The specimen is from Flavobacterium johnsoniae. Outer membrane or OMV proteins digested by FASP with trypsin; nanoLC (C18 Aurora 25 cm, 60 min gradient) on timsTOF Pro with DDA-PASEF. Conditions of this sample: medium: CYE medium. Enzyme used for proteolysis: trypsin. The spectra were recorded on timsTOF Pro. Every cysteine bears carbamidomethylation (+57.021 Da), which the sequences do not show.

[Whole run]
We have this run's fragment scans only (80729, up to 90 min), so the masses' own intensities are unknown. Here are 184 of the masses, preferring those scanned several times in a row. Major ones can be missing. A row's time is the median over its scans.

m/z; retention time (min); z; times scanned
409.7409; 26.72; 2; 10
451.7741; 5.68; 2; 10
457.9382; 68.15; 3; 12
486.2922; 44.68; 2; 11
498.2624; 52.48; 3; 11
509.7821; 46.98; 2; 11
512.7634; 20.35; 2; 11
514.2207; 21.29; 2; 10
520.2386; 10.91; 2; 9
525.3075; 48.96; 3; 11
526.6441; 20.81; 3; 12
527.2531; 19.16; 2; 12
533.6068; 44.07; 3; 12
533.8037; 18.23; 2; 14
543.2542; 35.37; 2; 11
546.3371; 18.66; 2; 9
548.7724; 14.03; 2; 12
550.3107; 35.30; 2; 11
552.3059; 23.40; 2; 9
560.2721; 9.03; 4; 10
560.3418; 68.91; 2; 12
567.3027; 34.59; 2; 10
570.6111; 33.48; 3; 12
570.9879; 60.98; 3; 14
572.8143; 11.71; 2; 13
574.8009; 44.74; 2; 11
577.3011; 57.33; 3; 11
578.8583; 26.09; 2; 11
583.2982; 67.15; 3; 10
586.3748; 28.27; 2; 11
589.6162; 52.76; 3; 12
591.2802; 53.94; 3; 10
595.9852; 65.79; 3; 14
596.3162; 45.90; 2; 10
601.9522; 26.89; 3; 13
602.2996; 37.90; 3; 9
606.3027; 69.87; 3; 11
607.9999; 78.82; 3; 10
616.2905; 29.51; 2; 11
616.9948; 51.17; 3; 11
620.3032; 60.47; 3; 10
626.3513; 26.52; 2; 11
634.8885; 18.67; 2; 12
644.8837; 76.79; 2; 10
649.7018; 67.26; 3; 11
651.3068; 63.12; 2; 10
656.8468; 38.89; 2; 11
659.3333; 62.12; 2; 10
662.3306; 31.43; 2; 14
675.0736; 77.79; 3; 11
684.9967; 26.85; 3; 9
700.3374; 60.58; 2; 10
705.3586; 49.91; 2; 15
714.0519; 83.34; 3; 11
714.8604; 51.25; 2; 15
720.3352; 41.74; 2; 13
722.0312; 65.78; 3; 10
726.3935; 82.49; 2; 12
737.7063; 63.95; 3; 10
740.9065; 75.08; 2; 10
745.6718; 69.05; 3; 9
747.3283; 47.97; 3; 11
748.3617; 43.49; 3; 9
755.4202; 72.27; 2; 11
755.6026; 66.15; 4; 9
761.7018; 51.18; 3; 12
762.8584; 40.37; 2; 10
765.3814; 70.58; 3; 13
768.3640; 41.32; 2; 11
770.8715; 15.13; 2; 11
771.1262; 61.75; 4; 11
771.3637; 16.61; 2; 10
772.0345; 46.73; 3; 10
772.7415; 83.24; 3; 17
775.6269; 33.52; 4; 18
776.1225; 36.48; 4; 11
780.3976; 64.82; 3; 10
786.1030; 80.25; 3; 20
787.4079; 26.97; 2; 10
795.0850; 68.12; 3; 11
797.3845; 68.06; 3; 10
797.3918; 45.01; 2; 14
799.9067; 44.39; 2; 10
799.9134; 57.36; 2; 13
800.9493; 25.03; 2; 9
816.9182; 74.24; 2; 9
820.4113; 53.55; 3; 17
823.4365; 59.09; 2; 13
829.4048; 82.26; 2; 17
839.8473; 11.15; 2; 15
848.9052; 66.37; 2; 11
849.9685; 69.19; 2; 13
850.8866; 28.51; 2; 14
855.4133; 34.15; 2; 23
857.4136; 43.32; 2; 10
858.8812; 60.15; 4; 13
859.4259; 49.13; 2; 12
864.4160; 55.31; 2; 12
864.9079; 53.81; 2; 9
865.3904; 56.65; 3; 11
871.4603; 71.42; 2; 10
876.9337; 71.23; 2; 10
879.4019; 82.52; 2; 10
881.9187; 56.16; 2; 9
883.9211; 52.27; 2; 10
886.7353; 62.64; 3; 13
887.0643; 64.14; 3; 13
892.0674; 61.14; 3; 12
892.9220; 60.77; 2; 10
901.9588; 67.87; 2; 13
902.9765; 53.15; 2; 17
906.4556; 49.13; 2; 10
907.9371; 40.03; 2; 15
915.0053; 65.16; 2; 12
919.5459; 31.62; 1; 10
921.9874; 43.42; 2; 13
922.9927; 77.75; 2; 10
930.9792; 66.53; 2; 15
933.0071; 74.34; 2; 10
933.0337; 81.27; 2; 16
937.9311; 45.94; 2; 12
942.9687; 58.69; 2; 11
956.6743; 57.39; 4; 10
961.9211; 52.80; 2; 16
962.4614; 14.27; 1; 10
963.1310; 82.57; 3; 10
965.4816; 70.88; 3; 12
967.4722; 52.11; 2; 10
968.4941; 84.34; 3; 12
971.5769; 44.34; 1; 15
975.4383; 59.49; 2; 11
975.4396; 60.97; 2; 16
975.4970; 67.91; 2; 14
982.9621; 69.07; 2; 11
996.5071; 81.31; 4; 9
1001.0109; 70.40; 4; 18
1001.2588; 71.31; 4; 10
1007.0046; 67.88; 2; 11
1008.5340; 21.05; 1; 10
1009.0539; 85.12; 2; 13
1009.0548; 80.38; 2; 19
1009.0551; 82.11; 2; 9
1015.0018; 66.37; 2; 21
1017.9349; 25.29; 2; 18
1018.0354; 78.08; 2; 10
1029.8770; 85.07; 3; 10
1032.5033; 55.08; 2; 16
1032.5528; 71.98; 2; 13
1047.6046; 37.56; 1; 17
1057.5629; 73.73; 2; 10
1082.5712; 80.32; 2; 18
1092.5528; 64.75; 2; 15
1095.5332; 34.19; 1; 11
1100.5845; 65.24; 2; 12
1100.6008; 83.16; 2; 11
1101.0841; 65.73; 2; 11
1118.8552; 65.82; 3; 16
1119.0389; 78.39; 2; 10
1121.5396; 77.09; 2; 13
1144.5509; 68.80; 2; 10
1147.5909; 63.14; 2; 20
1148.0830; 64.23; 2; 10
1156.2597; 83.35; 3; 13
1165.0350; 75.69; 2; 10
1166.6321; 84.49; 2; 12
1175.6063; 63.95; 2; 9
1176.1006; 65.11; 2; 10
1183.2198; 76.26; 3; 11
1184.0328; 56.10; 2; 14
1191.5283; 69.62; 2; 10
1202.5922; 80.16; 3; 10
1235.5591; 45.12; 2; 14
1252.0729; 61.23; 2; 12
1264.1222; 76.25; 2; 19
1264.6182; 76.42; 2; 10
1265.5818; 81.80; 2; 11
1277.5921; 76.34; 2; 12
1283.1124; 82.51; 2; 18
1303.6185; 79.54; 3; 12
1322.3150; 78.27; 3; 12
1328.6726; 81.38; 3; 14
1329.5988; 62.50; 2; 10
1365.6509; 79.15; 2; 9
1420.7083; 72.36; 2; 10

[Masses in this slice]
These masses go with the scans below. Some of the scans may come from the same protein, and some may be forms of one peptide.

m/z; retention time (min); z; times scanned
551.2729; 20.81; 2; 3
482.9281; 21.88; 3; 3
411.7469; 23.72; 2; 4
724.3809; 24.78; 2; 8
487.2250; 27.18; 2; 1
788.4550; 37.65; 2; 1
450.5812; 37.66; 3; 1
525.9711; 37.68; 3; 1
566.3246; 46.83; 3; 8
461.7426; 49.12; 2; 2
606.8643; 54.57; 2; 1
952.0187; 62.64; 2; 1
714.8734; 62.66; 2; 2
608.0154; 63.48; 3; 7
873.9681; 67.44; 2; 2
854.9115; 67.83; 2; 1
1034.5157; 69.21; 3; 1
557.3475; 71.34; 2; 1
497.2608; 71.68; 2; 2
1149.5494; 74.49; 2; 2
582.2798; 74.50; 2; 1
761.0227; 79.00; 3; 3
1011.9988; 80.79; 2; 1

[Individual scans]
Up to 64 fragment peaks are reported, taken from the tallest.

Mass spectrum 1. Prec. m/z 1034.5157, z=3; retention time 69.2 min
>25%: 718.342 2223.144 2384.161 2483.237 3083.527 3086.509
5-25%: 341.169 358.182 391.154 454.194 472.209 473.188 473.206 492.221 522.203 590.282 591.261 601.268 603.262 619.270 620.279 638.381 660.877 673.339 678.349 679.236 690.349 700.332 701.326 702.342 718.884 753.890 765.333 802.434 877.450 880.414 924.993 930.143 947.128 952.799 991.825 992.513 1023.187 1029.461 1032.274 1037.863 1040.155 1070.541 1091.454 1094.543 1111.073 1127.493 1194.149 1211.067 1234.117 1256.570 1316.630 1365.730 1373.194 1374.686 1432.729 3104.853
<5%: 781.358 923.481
Interpretation: EVQDFVYNNFEIPADLKQNNYKGEVK (prob. 0.90)
From: RemB (remB, A5FJC9)
Assignments:
454.194: b4-H2O
472.209: b4
601.268: b5-H2O
619.270: b5
660.877: y11^2
690.349: a6
700.332: b6-H2O
701.326: b6-NH3
718.342: b6
753.890: y13^2
802.434: y14^2
923.481: y16^2
1111.073: y19^2
1256.570: b10
1373.194: y23^2
2384.161: y20
2483.237: y21

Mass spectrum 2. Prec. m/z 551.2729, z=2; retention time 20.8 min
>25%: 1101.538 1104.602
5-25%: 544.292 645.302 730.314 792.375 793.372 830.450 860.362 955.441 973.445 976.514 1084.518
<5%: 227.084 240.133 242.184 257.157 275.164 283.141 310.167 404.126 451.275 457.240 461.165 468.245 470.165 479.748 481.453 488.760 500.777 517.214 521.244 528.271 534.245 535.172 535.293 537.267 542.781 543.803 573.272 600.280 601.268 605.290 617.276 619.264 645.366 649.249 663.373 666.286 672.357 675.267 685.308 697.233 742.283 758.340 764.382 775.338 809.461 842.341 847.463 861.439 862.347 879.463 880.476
Interpretation: KLENCFYK (prob. 0.99)
From: RemB (remB, A5FJC9)
Assignments:
242.184: b2
404.126: int. ENC
457.240: y3
468.245: b4-NH3
617.276: y4
645.302: b5
764.382: a6
775.338: b6-NH3
792.375: b6
842.341: y6-H2O
860.362: y6
955.441: b7
973.445: y7
1101.538: precursor

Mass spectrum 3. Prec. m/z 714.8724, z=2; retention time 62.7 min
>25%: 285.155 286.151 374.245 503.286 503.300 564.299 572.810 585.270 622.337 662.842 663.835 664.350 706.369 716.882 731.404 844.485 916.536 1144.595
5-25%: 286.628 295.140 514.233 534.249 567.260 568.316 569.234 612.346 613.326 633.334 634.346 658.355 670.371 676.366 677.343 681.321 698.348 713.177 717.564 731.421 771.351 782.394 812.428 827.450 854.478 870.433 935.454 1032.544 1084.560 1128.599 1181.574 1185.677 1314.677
Interpretation: NAVNDALVEEAKR (prob. 0.99)
From: RemB (remB, A5FJC9)
Assignments:
285.155: b3
374.245: y3
503.300: y4
514.233: b5
564.299: y10-NH3^2
567.260: b6-H2O
572.810: y10^2
585.270: b6
613.326: y11-H2O^2
622.337: y11^2
681.321: b7-NH3
698.348: b7
706.369: precursor-NH3^2
731.404: y6
827.450: y7-NH3
844.485: y7
1144.595: y10
1314.677: y12

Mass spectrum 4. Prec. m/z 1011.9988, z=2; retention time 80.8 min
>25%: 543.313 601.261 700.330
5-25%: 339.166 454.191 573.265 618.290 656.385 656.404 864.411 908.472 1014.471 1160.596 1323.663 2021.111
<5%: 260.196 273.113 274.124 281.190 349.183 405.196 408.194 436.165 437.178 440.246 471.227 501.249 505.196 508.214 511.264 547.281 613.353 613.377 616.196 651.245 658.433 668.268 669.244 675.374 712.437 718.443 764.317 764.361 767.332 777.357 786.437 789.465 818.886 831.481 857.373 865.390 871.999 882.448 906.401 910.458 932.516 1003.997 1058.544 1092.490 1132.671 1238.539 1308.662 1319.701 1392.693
Interpretation: (pyro)-EVQDFVYNNFEIPADLK (prob. 0.75)
From: RemB (remB, A5FJC9), if the peptide is right
Assignments:
260.196: y2
339.166: b3
454.191: b4
543.313: y5
573.265: a5
601.261: b5
656.404: y6
700.330: b6
932.516: y8
1160.596: y10
1238.539: b10
1323.663: y11

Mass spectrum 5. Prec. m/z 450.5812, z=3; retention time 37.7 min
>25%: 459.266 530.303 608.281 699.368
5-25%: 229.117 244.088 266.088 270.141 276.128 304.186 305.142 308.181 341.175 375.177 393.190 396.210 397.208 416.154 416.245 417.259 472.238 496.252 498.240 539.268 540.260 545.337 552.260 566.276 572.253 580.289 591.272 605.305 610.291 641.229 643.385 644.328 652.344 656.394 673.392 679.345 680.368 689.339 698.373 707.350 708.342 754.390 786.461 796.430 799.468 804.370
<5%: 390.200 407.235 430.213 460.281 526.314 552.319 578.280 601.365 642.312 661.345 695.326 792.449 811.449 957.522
Interpretation: PASHGTGVIAGGAVR (prob. 0.90)
From: Small ribosomal subunit protein uS5 (rpsE, A0A1J7BX65)
Assignments:
276.128: b6^2
375.177: b4-H2O
393.190: b4
459.266: y5
530.303: y6
608.281: b7
643.385: y7
679.345: a8
689.339: b8-H2O
707.350: b8
799.468: y9

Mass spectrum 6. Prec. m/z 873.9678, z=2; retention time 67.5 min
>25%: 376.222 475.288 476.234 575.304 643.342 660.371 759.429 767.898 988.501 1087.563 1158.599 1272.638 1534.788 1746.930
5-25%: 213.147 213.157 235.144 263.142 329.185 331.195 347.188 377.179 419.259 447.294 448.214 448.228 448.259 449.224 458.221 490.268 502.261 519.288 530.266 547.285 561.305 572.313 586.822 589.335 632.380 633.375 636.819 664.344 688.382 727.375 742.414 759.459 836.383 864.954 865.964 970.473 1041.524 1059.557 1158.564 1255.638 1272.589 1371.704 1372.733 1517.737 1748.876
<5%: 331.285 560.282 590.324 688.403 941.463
Interpretation: VIYVNAVNDALVEEAK (prob. 0.99)
From: RemB (remB, A5FJC9)
Assignments:
213.157: b2
329.185: y3-H2O
347.188: y3
376.222: b3
377.179: int. YVN
447.294: a4
458.221: y4-H2O
475.288: b4
476.234: y4
490.268: int. IYVN
572.313: b5-NH3
575.304: y5
589.335: b5
636.819: y12^2
643.342: b6-NH3
660.371: b6
688.382: y6
742.414: b7-NH3
759.429: b7
767.898: y14^2
864.954: precursor-H2O^2
970.473: y9-H2O
988.501: b9
1041.524: b10-H2O
1059.557: b10
1087.563: y10
1158.599: y11
1255.638: y12-NH3
1272.638: y12
1371.704: y13
1517.737: y14-NH3
1534.788: y14
1746.930: precursor

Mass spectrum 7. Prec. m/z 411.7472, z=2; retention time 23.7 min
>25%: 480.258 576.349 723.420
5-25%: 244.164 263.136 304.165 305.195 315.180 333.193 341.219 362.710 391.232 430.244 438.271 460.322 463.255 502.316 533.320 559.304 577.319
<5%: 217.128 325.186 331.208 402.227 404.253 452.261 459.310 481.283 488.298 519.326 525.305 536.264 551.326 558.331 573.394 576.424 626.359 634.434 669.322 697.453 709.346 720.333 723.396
Interpretation: VFGKFPK (prob. 0.99)
From: RemB (remB, A5FJC9)
Assignments:
244.164: y2
304.165: b3
333.193: int. FGK
391.232: y3
430.244: int. GKFP
480.258: int. FGKF
519.326: y4
576.349: y5
723.420: y6

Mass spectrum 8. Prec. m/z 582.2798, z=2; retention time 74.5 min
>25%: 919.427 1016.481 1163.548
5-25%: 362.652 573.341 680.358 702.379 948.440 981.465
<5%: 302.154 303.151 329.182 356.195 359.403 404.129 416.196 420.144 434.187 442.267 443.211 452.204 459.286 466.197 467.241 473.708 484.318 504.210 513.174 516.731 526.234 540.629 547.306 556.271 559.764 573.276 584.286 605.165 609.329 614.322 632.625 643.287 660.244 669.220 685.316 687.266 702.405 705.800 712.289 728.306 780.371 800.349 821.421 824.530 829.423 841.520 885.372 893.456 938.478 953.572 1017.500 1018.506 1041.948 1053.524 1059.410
Interpretation: FPGCENLQAK (prob. 0.99)
From: RemB (remB, A5FJC9)
Assignments:
302.154: b3
329.182: y3-NH3
356.195: int. NLQ
442.267: y4-NH3
459.286: y4
573.276: precursor-H2O^2
573.341: y5
687.266: b6-H2O
702.379: y6
800.349: b7-H2O
919.427: y8
1016.481: y9
1163.548: precursor

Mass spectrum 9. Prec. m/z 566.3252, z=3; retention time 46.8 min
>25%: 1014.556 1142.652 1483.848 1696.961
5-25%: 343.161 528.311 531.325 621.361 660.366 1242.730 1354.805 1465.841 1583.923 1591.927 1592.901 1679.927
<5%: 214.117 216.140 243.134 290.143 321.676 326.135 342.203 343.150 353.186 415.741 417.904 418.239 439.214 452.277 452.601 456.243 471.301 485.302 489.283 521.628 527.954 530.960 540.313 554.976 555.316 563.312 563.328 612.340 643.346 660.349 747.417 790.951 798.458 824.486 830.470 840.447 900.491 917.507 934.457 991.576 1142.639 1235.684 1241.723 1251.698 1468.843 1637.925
Interpretation: NVELVKPSGLELKDR (prob. 0.99)
From: Small ribosomal subunit protein uS5 (rpsE, A0A1J7BX65)
Assignments:
214.117: b2
243.134: int. EL
290.143: y2
321.676: y5-H2O^2
326.135: b3-NH3
342.203: b6^2
343.161: b3
415.741: y7^2
418.239: y3
439.214: b4-NH3
456.243: b4
528.311: y14^3
531.325: y4
555.316: b5
563.312: y10-NH3^2
621.361: y11^2
643.346: y5-NH3
660.366: y5
830.470: y7
900.491: y8-NH3
917.507: y8
1014.556: y9
1142.652: y10
1241.723: y11
1354.805: y12
1465.841: y13-H2O
1483.848: y13
1696.961: precursor

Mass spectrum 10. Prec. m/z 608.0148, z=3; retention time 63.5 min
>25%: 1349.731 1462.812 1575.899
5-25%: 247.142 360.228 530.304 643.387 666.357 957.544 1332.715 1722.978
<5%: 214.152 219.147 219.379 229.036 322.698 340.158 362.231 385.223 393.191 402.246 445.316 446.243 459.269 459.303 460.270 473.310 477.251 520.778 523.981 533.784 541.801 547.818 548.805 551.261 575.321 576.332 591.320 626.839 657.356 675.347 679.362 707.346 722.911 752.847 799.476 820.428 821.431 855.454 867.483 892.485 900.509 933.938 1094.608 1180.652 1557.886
Relative to scan 5, the neutral mass is about 472.30 Da heavier. Recurring here: scan 5's y5, y6, y7 and y9.
Interpretation: VFLIPASHGTGVIAGGAVR (prob. 0.99)
From: Small ribosomal subunit protein uS5 (rpsE, A0A1J7BX65)
Assignments:
219.147: a2
247.142: b2
360.228: b3
385.223: y4-NH3
393.191: int. PASH
402.246: y4
445.316: a4
459.269: y5
473.310: b4
530.304: y6
591.320: y13^2
626.839: y14^2
643.387: y7
666.357: y15-H2O^2
722.911: y16-H2O^2
799.476: y9
900.509: y10
957.544: y11
1094.608: y12
1332.715: y15-NH3
1349.731: y15
1462.812: y16
1557.886: y17-H2O
1575.899: y17
1722.978: y18

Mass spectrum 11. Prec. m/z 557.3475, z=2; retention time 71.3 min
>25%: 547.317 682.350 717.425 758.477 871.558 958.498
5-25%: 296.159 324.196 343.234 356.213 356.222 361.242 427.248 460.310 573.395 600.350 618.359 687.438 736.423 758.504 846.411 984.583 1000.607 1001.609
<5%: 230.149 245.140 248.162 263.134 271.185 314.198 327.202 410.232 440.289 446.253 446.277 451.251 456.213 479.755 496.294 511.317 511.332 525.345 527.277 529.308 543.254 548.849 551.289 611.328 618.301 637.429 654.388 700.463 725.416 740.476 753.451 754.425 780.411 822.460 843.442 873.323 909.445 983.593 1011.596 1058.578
Interpretation: LEIANIVLTK (prob. 0.99)
From: DUF4468 domain-containing protein (SAMN05444388_101838, A0A1M5HF90)
Assignments:
230.149: y2-H2O
248.162: y2
327.202: int. NIV
343.234: y3-H2O
356.222: b3
361.242: y3
427.248: b4
440.289: int. NIVL
460.310: y4
573.395: y5
654.388: b6
687.438: y6
736.423: b7-NH3
740.476: y7-H2O
753.451: b7
758.477: y7
871.558: y8
983.593: y9-NH3
1000.607: y9
1001.609: y9 M+1

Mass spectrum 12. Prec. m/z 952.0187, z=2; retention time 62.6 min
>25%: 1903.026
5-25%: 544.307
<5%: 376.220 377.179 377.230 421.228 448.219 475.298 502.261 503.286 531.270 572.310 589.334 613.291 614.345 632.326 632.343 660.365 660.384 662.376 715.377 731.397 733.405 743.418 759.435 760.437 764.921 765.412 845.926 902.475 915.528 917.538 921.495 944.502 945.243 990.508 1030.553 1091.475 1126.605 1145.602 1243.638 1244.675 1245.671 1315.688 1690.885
Compared with scan 6, this peptide measures about 156.10 Da heavier. Recurring here: scan 6's b3, b4, b5, b6 and b7. Shifted by that mass: that scan's y3 to 503.286 (y4 here), y4 to 632.343 (y5 here), y5 to 731.397 (y6 here), y10 to 1243.638 (y11 here), y14 to 1690.885 (y15 here).
Interpretation: VIYVNAVNDALVEEAKR (prob. 0.99)
From: RemB (remB, A5FJC9)
Assignments:
376.220: b3
475.298: b4
503.286: y4
572.310: b5-NH3
589.334: b5
632.343: y5
660.365: b6
731.397: y6
759.435: b7
845.926: y15^2
902.475: y16^2
915.528: y8
1030.553: y9
1126.605: y10-H2O
1243.638: y11
1690.885: y15
1903.026: precursor

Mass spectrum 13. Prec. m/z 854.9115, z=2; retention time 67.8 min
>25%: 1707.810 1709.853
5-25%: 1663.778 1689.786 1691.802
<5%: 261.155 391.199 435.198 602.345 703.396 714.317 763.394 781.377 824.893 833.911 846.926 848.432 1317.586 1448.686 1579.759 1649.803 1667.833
Interpretation: not identified

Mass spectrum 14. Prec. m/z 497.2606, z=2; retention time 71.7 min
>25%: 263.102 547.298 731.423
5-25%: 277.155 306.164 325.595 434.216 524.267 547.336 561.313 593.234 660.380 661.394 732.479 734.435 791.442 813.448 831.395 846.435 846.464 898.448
Interpretation: FDALLQMR (prob. 0.99)
From: Small ribosomal subunit protein uS5 (rpsE, A0A1J7BX65)
Assignments:
263.102: b2
306.164: y2
434.216: y3
547.298: y4
660.380: y5
731.423: y6
846.464: y7

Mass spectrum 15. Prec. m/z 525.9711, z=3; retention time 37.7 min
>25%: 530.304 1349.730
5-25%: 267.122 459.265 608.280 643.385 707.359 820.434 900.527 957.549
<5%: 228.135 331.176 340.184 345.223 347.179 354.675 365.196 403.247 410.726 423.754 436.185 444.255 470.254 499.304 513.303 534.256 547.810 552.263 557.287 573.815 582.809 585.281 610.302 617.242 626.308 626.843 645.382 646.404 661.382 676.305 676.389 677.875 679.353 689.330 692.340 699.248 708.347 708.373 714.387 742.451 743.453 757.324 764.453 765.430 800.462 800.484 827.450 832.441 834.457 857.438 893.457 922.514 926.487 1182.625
Compared with scan 5, this peptide measures about 226.17 Da heavier. The peaks in common include scan 5's y5, y6 and y7. Shifted by that mass: that scan's b7 to 834.457 (b9 here).
Interpretation: LIPASHGTGVIAGGAVR (prob. 0.99)
From: Small ribosomal subunit protein uS5 (rpsE, A0A1J7BX65)
Assignments:
228.135: int. GAV
345.223: y3
459.265: y5
530.304: y6
547.810: y12^2
582.809: y13-NH3^2
626.843: y14^2
643.385: y7
676.389: b7
742.451: y8
834.457: b9
900.527: y10
957.549: y11
1349.730: y15

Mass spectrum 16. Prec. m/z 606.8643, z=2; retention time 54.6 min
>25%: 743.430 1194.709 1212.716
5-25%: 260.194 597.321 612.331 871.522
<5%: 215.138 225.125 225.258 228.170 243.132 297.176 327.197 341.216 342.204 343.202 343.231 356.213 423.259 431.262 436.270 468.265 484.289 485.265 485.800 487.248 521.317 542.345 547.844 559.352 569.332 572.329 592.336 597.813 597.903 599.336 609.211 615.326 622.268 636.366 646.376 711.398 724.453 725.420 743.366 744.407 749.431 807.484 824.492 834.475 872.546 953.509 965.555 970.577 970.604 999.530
Interpretation: ELVKPSGLELK (prob. 0.99)
From: Small ribosomal subunit protein uS5 (rpsE, A0A1J7BX65)
Assignments:
215.138: a2
225.125: b2-H2O
243.132: b2
260.194: y2
342.204: b3
436.270: y8^2
468.265: b9-H2O^2
485.800: y9^2
542.345: y10^2
559.352: y5
597.321: int. PSGLEL
636.366: b6-H2O
646.376: y6
711.398: b7
725.420: y7-H2O
743.430: y7
824.492: b8
871.522: y8
970.604: y9
1212.716: precursor

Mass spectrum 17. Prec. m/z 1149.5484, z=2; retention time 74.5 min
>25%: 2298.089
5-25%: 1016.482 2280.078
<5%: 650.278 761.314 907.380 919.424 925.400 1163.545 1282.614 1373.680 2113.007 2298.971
Interpretation: QGFTSEQFPIFPGCENLQAK (prob. 0.90)
From: RemB (remB, A5FJC9)
Assignments:
650.278: b6
761.314: b7-NH3
907.380: b8-H2O
919.424: y8
925.400: b8
1016.482: y9
1163.545: y10
1282.614: b11
1373.680: y12
2113.007: y18
2298.089: precursor

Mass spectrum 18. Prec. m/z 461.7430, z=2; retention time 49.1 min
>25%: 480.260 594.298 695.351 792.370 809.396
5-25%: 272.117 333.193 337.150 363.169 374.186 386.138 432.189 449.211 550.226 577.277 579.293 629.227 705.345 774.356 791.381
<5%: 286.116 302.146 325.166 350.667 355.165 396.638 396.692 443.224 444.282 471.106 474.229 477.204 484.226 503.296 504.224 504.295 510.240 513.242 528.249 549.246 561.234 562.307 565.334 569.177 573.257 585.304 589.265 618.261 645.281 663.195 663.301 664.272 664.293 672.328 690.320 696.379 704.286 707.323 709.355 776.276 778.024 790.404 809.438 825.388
Interpretation: INTNFWK (prob. 0.99)
From: RemB (remB, A5FJC9)
Assignments:
333.193: y2
363.169: int. TNF
396.692: y6-NH3^2
443.224: b4
480.260: y3
549.246: int. TNFW
577.277: y4-NH3
594.298: y4
695.351: y5
791.381: y6-H2O
792.370: y6-NH3
809.396: y6

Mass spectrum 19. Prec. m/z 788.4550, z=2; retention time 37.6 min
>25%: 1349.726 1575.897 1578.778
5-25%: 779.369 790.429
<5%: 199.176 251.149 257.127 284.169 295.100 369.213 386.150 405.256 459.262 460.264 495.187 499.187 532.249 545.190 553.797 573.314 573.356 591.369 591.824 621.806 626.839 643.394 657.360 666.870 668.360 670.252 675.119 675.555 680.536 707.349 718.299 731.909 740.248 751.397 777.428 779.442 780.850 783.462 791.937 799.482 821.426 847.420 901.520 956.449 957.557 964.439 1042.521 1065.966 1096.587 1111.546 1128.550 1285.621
The same neutral mass as scan 15, at another charge and at about the same time. Recurring here: that scan's y5, y7, y11, y14^2 and y15.
Interpretation: LIPASHGTGVIAGGAVR (prob. 0.60)
From: Small ribosomal subunit protein uS5 (rpsE, A0A1J7BX65), if the peptide is right
Assignments:
257.127: int. AGGA
369.213: int. IPAS
459.262: y5
626.839: y14^2
643.394: y7
731.909: y16^2
777.428: b8
779.442: precursor-H2O^2
799.482: y9
957.557: y11
1349.726: y15
1575.897: precursor

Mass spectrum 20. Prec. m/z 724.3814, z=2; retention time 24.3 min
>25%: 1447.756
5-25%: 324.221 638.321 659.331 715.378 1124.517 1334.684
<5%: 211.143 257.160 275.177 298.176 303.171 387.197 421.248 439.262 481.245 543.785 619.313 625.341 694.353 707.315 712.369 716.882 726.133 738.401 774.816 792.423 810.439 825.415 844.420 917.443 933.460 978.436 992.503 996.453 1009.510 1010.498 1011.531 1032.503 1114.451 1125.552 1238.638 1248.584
Interpretation: IPLN(deam)GQSVPHEQK (prob. 0.90)
From: Small ribosomal subunit protein uS5 (rpsE, A0A1J7BX65)
Assignments:
211.143: b2
257.160: y2-H2O
275.177: y2
421.248: b4-H2O
439.262: b4
619.313: y11^2
638.321: y5
659.331: y12-NH3^2
694.353: b7-NH3
715.378: precursor-H2O^2
792.423: b8-H2O
810.439: b8
1009.510: y9
1124.517: y10
1334.684: y12
1447.756: precursor

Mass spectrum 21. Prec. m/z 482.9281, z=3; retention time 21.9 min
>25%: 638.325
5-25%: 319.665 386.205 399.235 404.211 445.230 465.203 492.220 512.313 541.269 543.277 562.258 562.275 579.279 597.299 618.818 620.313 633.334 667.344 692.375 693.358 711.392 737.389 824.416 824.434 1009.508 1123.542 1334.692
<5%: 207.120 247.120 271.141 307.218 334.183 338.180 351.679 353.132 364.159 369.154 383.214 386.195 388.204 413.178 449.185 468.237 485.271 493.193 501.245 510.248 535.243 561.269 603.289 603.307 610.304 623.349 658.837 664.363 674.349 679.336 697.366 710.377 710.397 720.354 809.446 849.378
Compared with scan 20, this peptide measures about 0.99 Da lighter. The peaks in common include scan 20's y5 and y9. Shifted by that mass, divided by the ion's charge: that scan's b8 to 809.446, y10 to 1123.542, y11^2 to 618.818.
Interpretation: IPLNGQSVPHEQK (prob. 0.99)
From: Small ribosomal subunit protein uS5 (rpsE, A0A1J7BX65)
Assignments:
271.141: y4^2
319.665: y5^2
364.159: int. PHE
386.205: y3-H2O
404.211: y3
445.230: y12^3
468.237: y8-NH3^2
492.220: int. PHEQ
541.269: y4
562.275: y10^2
597.299: int. PLNGQS
610.304: y11-NH3^2
618.818: y11^2
620.313: y5-H2O
623.349: b6
638.325: y5
658.837: y12-NH3^2
667.344: y12^2
692.375: b7-H2O
693.358: b7-NH3
710.377: b7
720.354: y6-NH3
737.389: y6
809.446: b8
824.434: y7
1009.508: y9
1123.542: y10

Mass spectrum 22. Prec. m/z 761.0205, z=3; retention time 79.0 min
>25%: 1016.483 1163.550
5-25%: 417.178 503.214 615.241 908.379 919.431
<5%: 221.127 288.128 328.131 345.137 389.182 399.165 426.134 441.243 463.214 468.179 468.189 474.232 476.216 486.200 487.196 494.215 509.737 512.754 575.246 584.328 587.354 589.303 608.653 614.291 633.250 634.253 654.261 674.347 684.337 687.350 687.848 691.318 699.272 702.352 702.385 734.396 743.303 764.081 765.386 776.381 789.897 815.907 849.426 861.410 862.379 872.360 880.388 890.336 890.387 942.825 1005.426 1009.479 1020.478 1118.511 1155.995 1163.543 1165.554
Against scan 17, the neutral mass is about 17.04 Da lighter. Shared peaks include scan 17's y8, y9 and y10. Moved by the same mass: scan 17's b6 to 633.250, b8 to 908.379.
Interpretation: (pyro)-QGFTSEQFPIFPGCENLQAK (prob. 0.90)
From: RemB (remB, A5FJC9)
Assignments:
389.182: a4
399.165: b4-H2O
417.178: b4
486.200: b5-H2O
615.241: b6-H2O
633.250: b6
687.350: y12^2
687.848: y12^2 M+1
702.385: y6
743.303: b7-H2O
815.907: y14-H2O^2
880.388: a8
908.379: b8
919.431: y8
1005.426: b9
1016.483: y9
1118.511: b10
1163.550: y10

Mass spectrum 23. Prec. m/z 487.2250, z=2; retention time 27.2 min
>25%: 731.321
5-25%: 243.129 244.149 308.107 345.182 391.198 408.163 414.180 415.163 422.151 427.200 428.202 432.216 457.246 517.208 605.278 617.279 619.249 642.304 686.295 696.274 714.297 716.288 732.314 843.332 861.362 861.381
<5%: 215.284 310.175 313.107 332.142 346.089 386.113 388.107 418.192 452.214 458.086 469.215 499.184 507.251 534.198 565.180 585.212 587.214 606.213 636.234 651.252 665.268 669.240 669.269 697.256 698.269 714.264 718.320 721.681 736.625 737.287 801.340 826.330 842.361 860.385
Relative to scan 2, the neutral mass is about 128.10 Da lighter. Shared peaks include scan 2's y3 and y4. Moved by the same mass: scan 2's b5 to 517.208 (b4 here).
Interpretation: LENCFYK (prob. 0.99)
From: RemB (remB, A5FJC9)
Assignments:
310.175: y2
422.151: int. NCF
457.246: y3
517.208: b4
585.212: int. NCFY
617.279: y4
714.297: y5-NH3
731.321: y5
842.361: y6-H2O
843.332: y6-NH3

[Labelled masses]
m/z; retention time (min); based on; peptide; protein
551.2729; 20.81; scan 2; KLENCFYK; remB
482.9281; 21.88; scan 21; IPLNGQSVPHEQK; rpsE
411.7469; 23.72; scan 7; VFGKFPK; remB
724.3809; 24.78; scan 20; IPLN(deam)GQSVPHEQK; rpsE
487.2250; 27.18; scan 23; LENCFYK; remB
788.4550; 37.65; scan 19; LIPASHGTGVIAGGAVR (uncertain); rpsE, if the peptide is right
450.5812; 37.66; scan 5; PASHGTGVIAGGAVR; rpsE
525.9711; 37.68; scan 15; LIPASHGTGVIAGGAVR; rpsE
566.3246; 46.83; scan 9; NVELVKPSGLELKDR; rpsE
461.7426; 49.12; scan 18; INTNFWK; remB
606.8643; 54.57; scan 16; ELVKPSGLELK; rpsE
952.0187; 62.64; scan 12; VIYVNAVNDALVEEAKR; remB
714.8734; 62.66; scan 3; NAVNDALVEEAKR; remB
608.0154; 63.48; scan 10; VFLIPASHGTGVIAGGAVR; rpsE
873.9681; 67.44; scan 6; VIYVNAVNDALVEEAK; remB
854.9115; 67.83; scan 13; unknown; -
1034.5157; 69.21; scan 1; EVQDFVYNNFEIPADLKQNNYKGEVK; remB
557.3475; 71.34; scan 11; LEIANIVLTK; DUF4468 domain-containing protein (A0A1M5HF90)
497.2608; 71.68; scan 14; FDALLQMR; rpsE
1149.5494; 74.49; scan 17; QGFTSEQFPIFPGCENLQAK; remB
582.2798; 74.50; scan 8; FPGCENLQAK; remB
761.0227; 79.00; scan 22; (pyro)-QGFTSEQFPIFPGCENLQAK; remB
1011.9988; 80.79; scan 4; (pyro)-EVQDFVYNNFEIPADLK (uncertain); remB, if the peptide is right

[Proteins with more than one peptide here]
- Scans 1, 2, 3, 6, 7, 8, 12, 17, 18, 22 and 23: 10 peptides of RemB (remB, A5FJC9). These scans cover residues 24-77, 90-113 and 390-396 of its 702 residues. Scan 4 may belong here too.
- Scans 5, 9, 10, 14, 15, 16, 20 and 21: 7 peptides of Small ribosomal subunit protein uS5 (rpsE, A0A1J7BX65). These scans cover residues 6-20, 80-92, 100-118 and 147-154 of its 173 residues. Scan 19 may belong here too.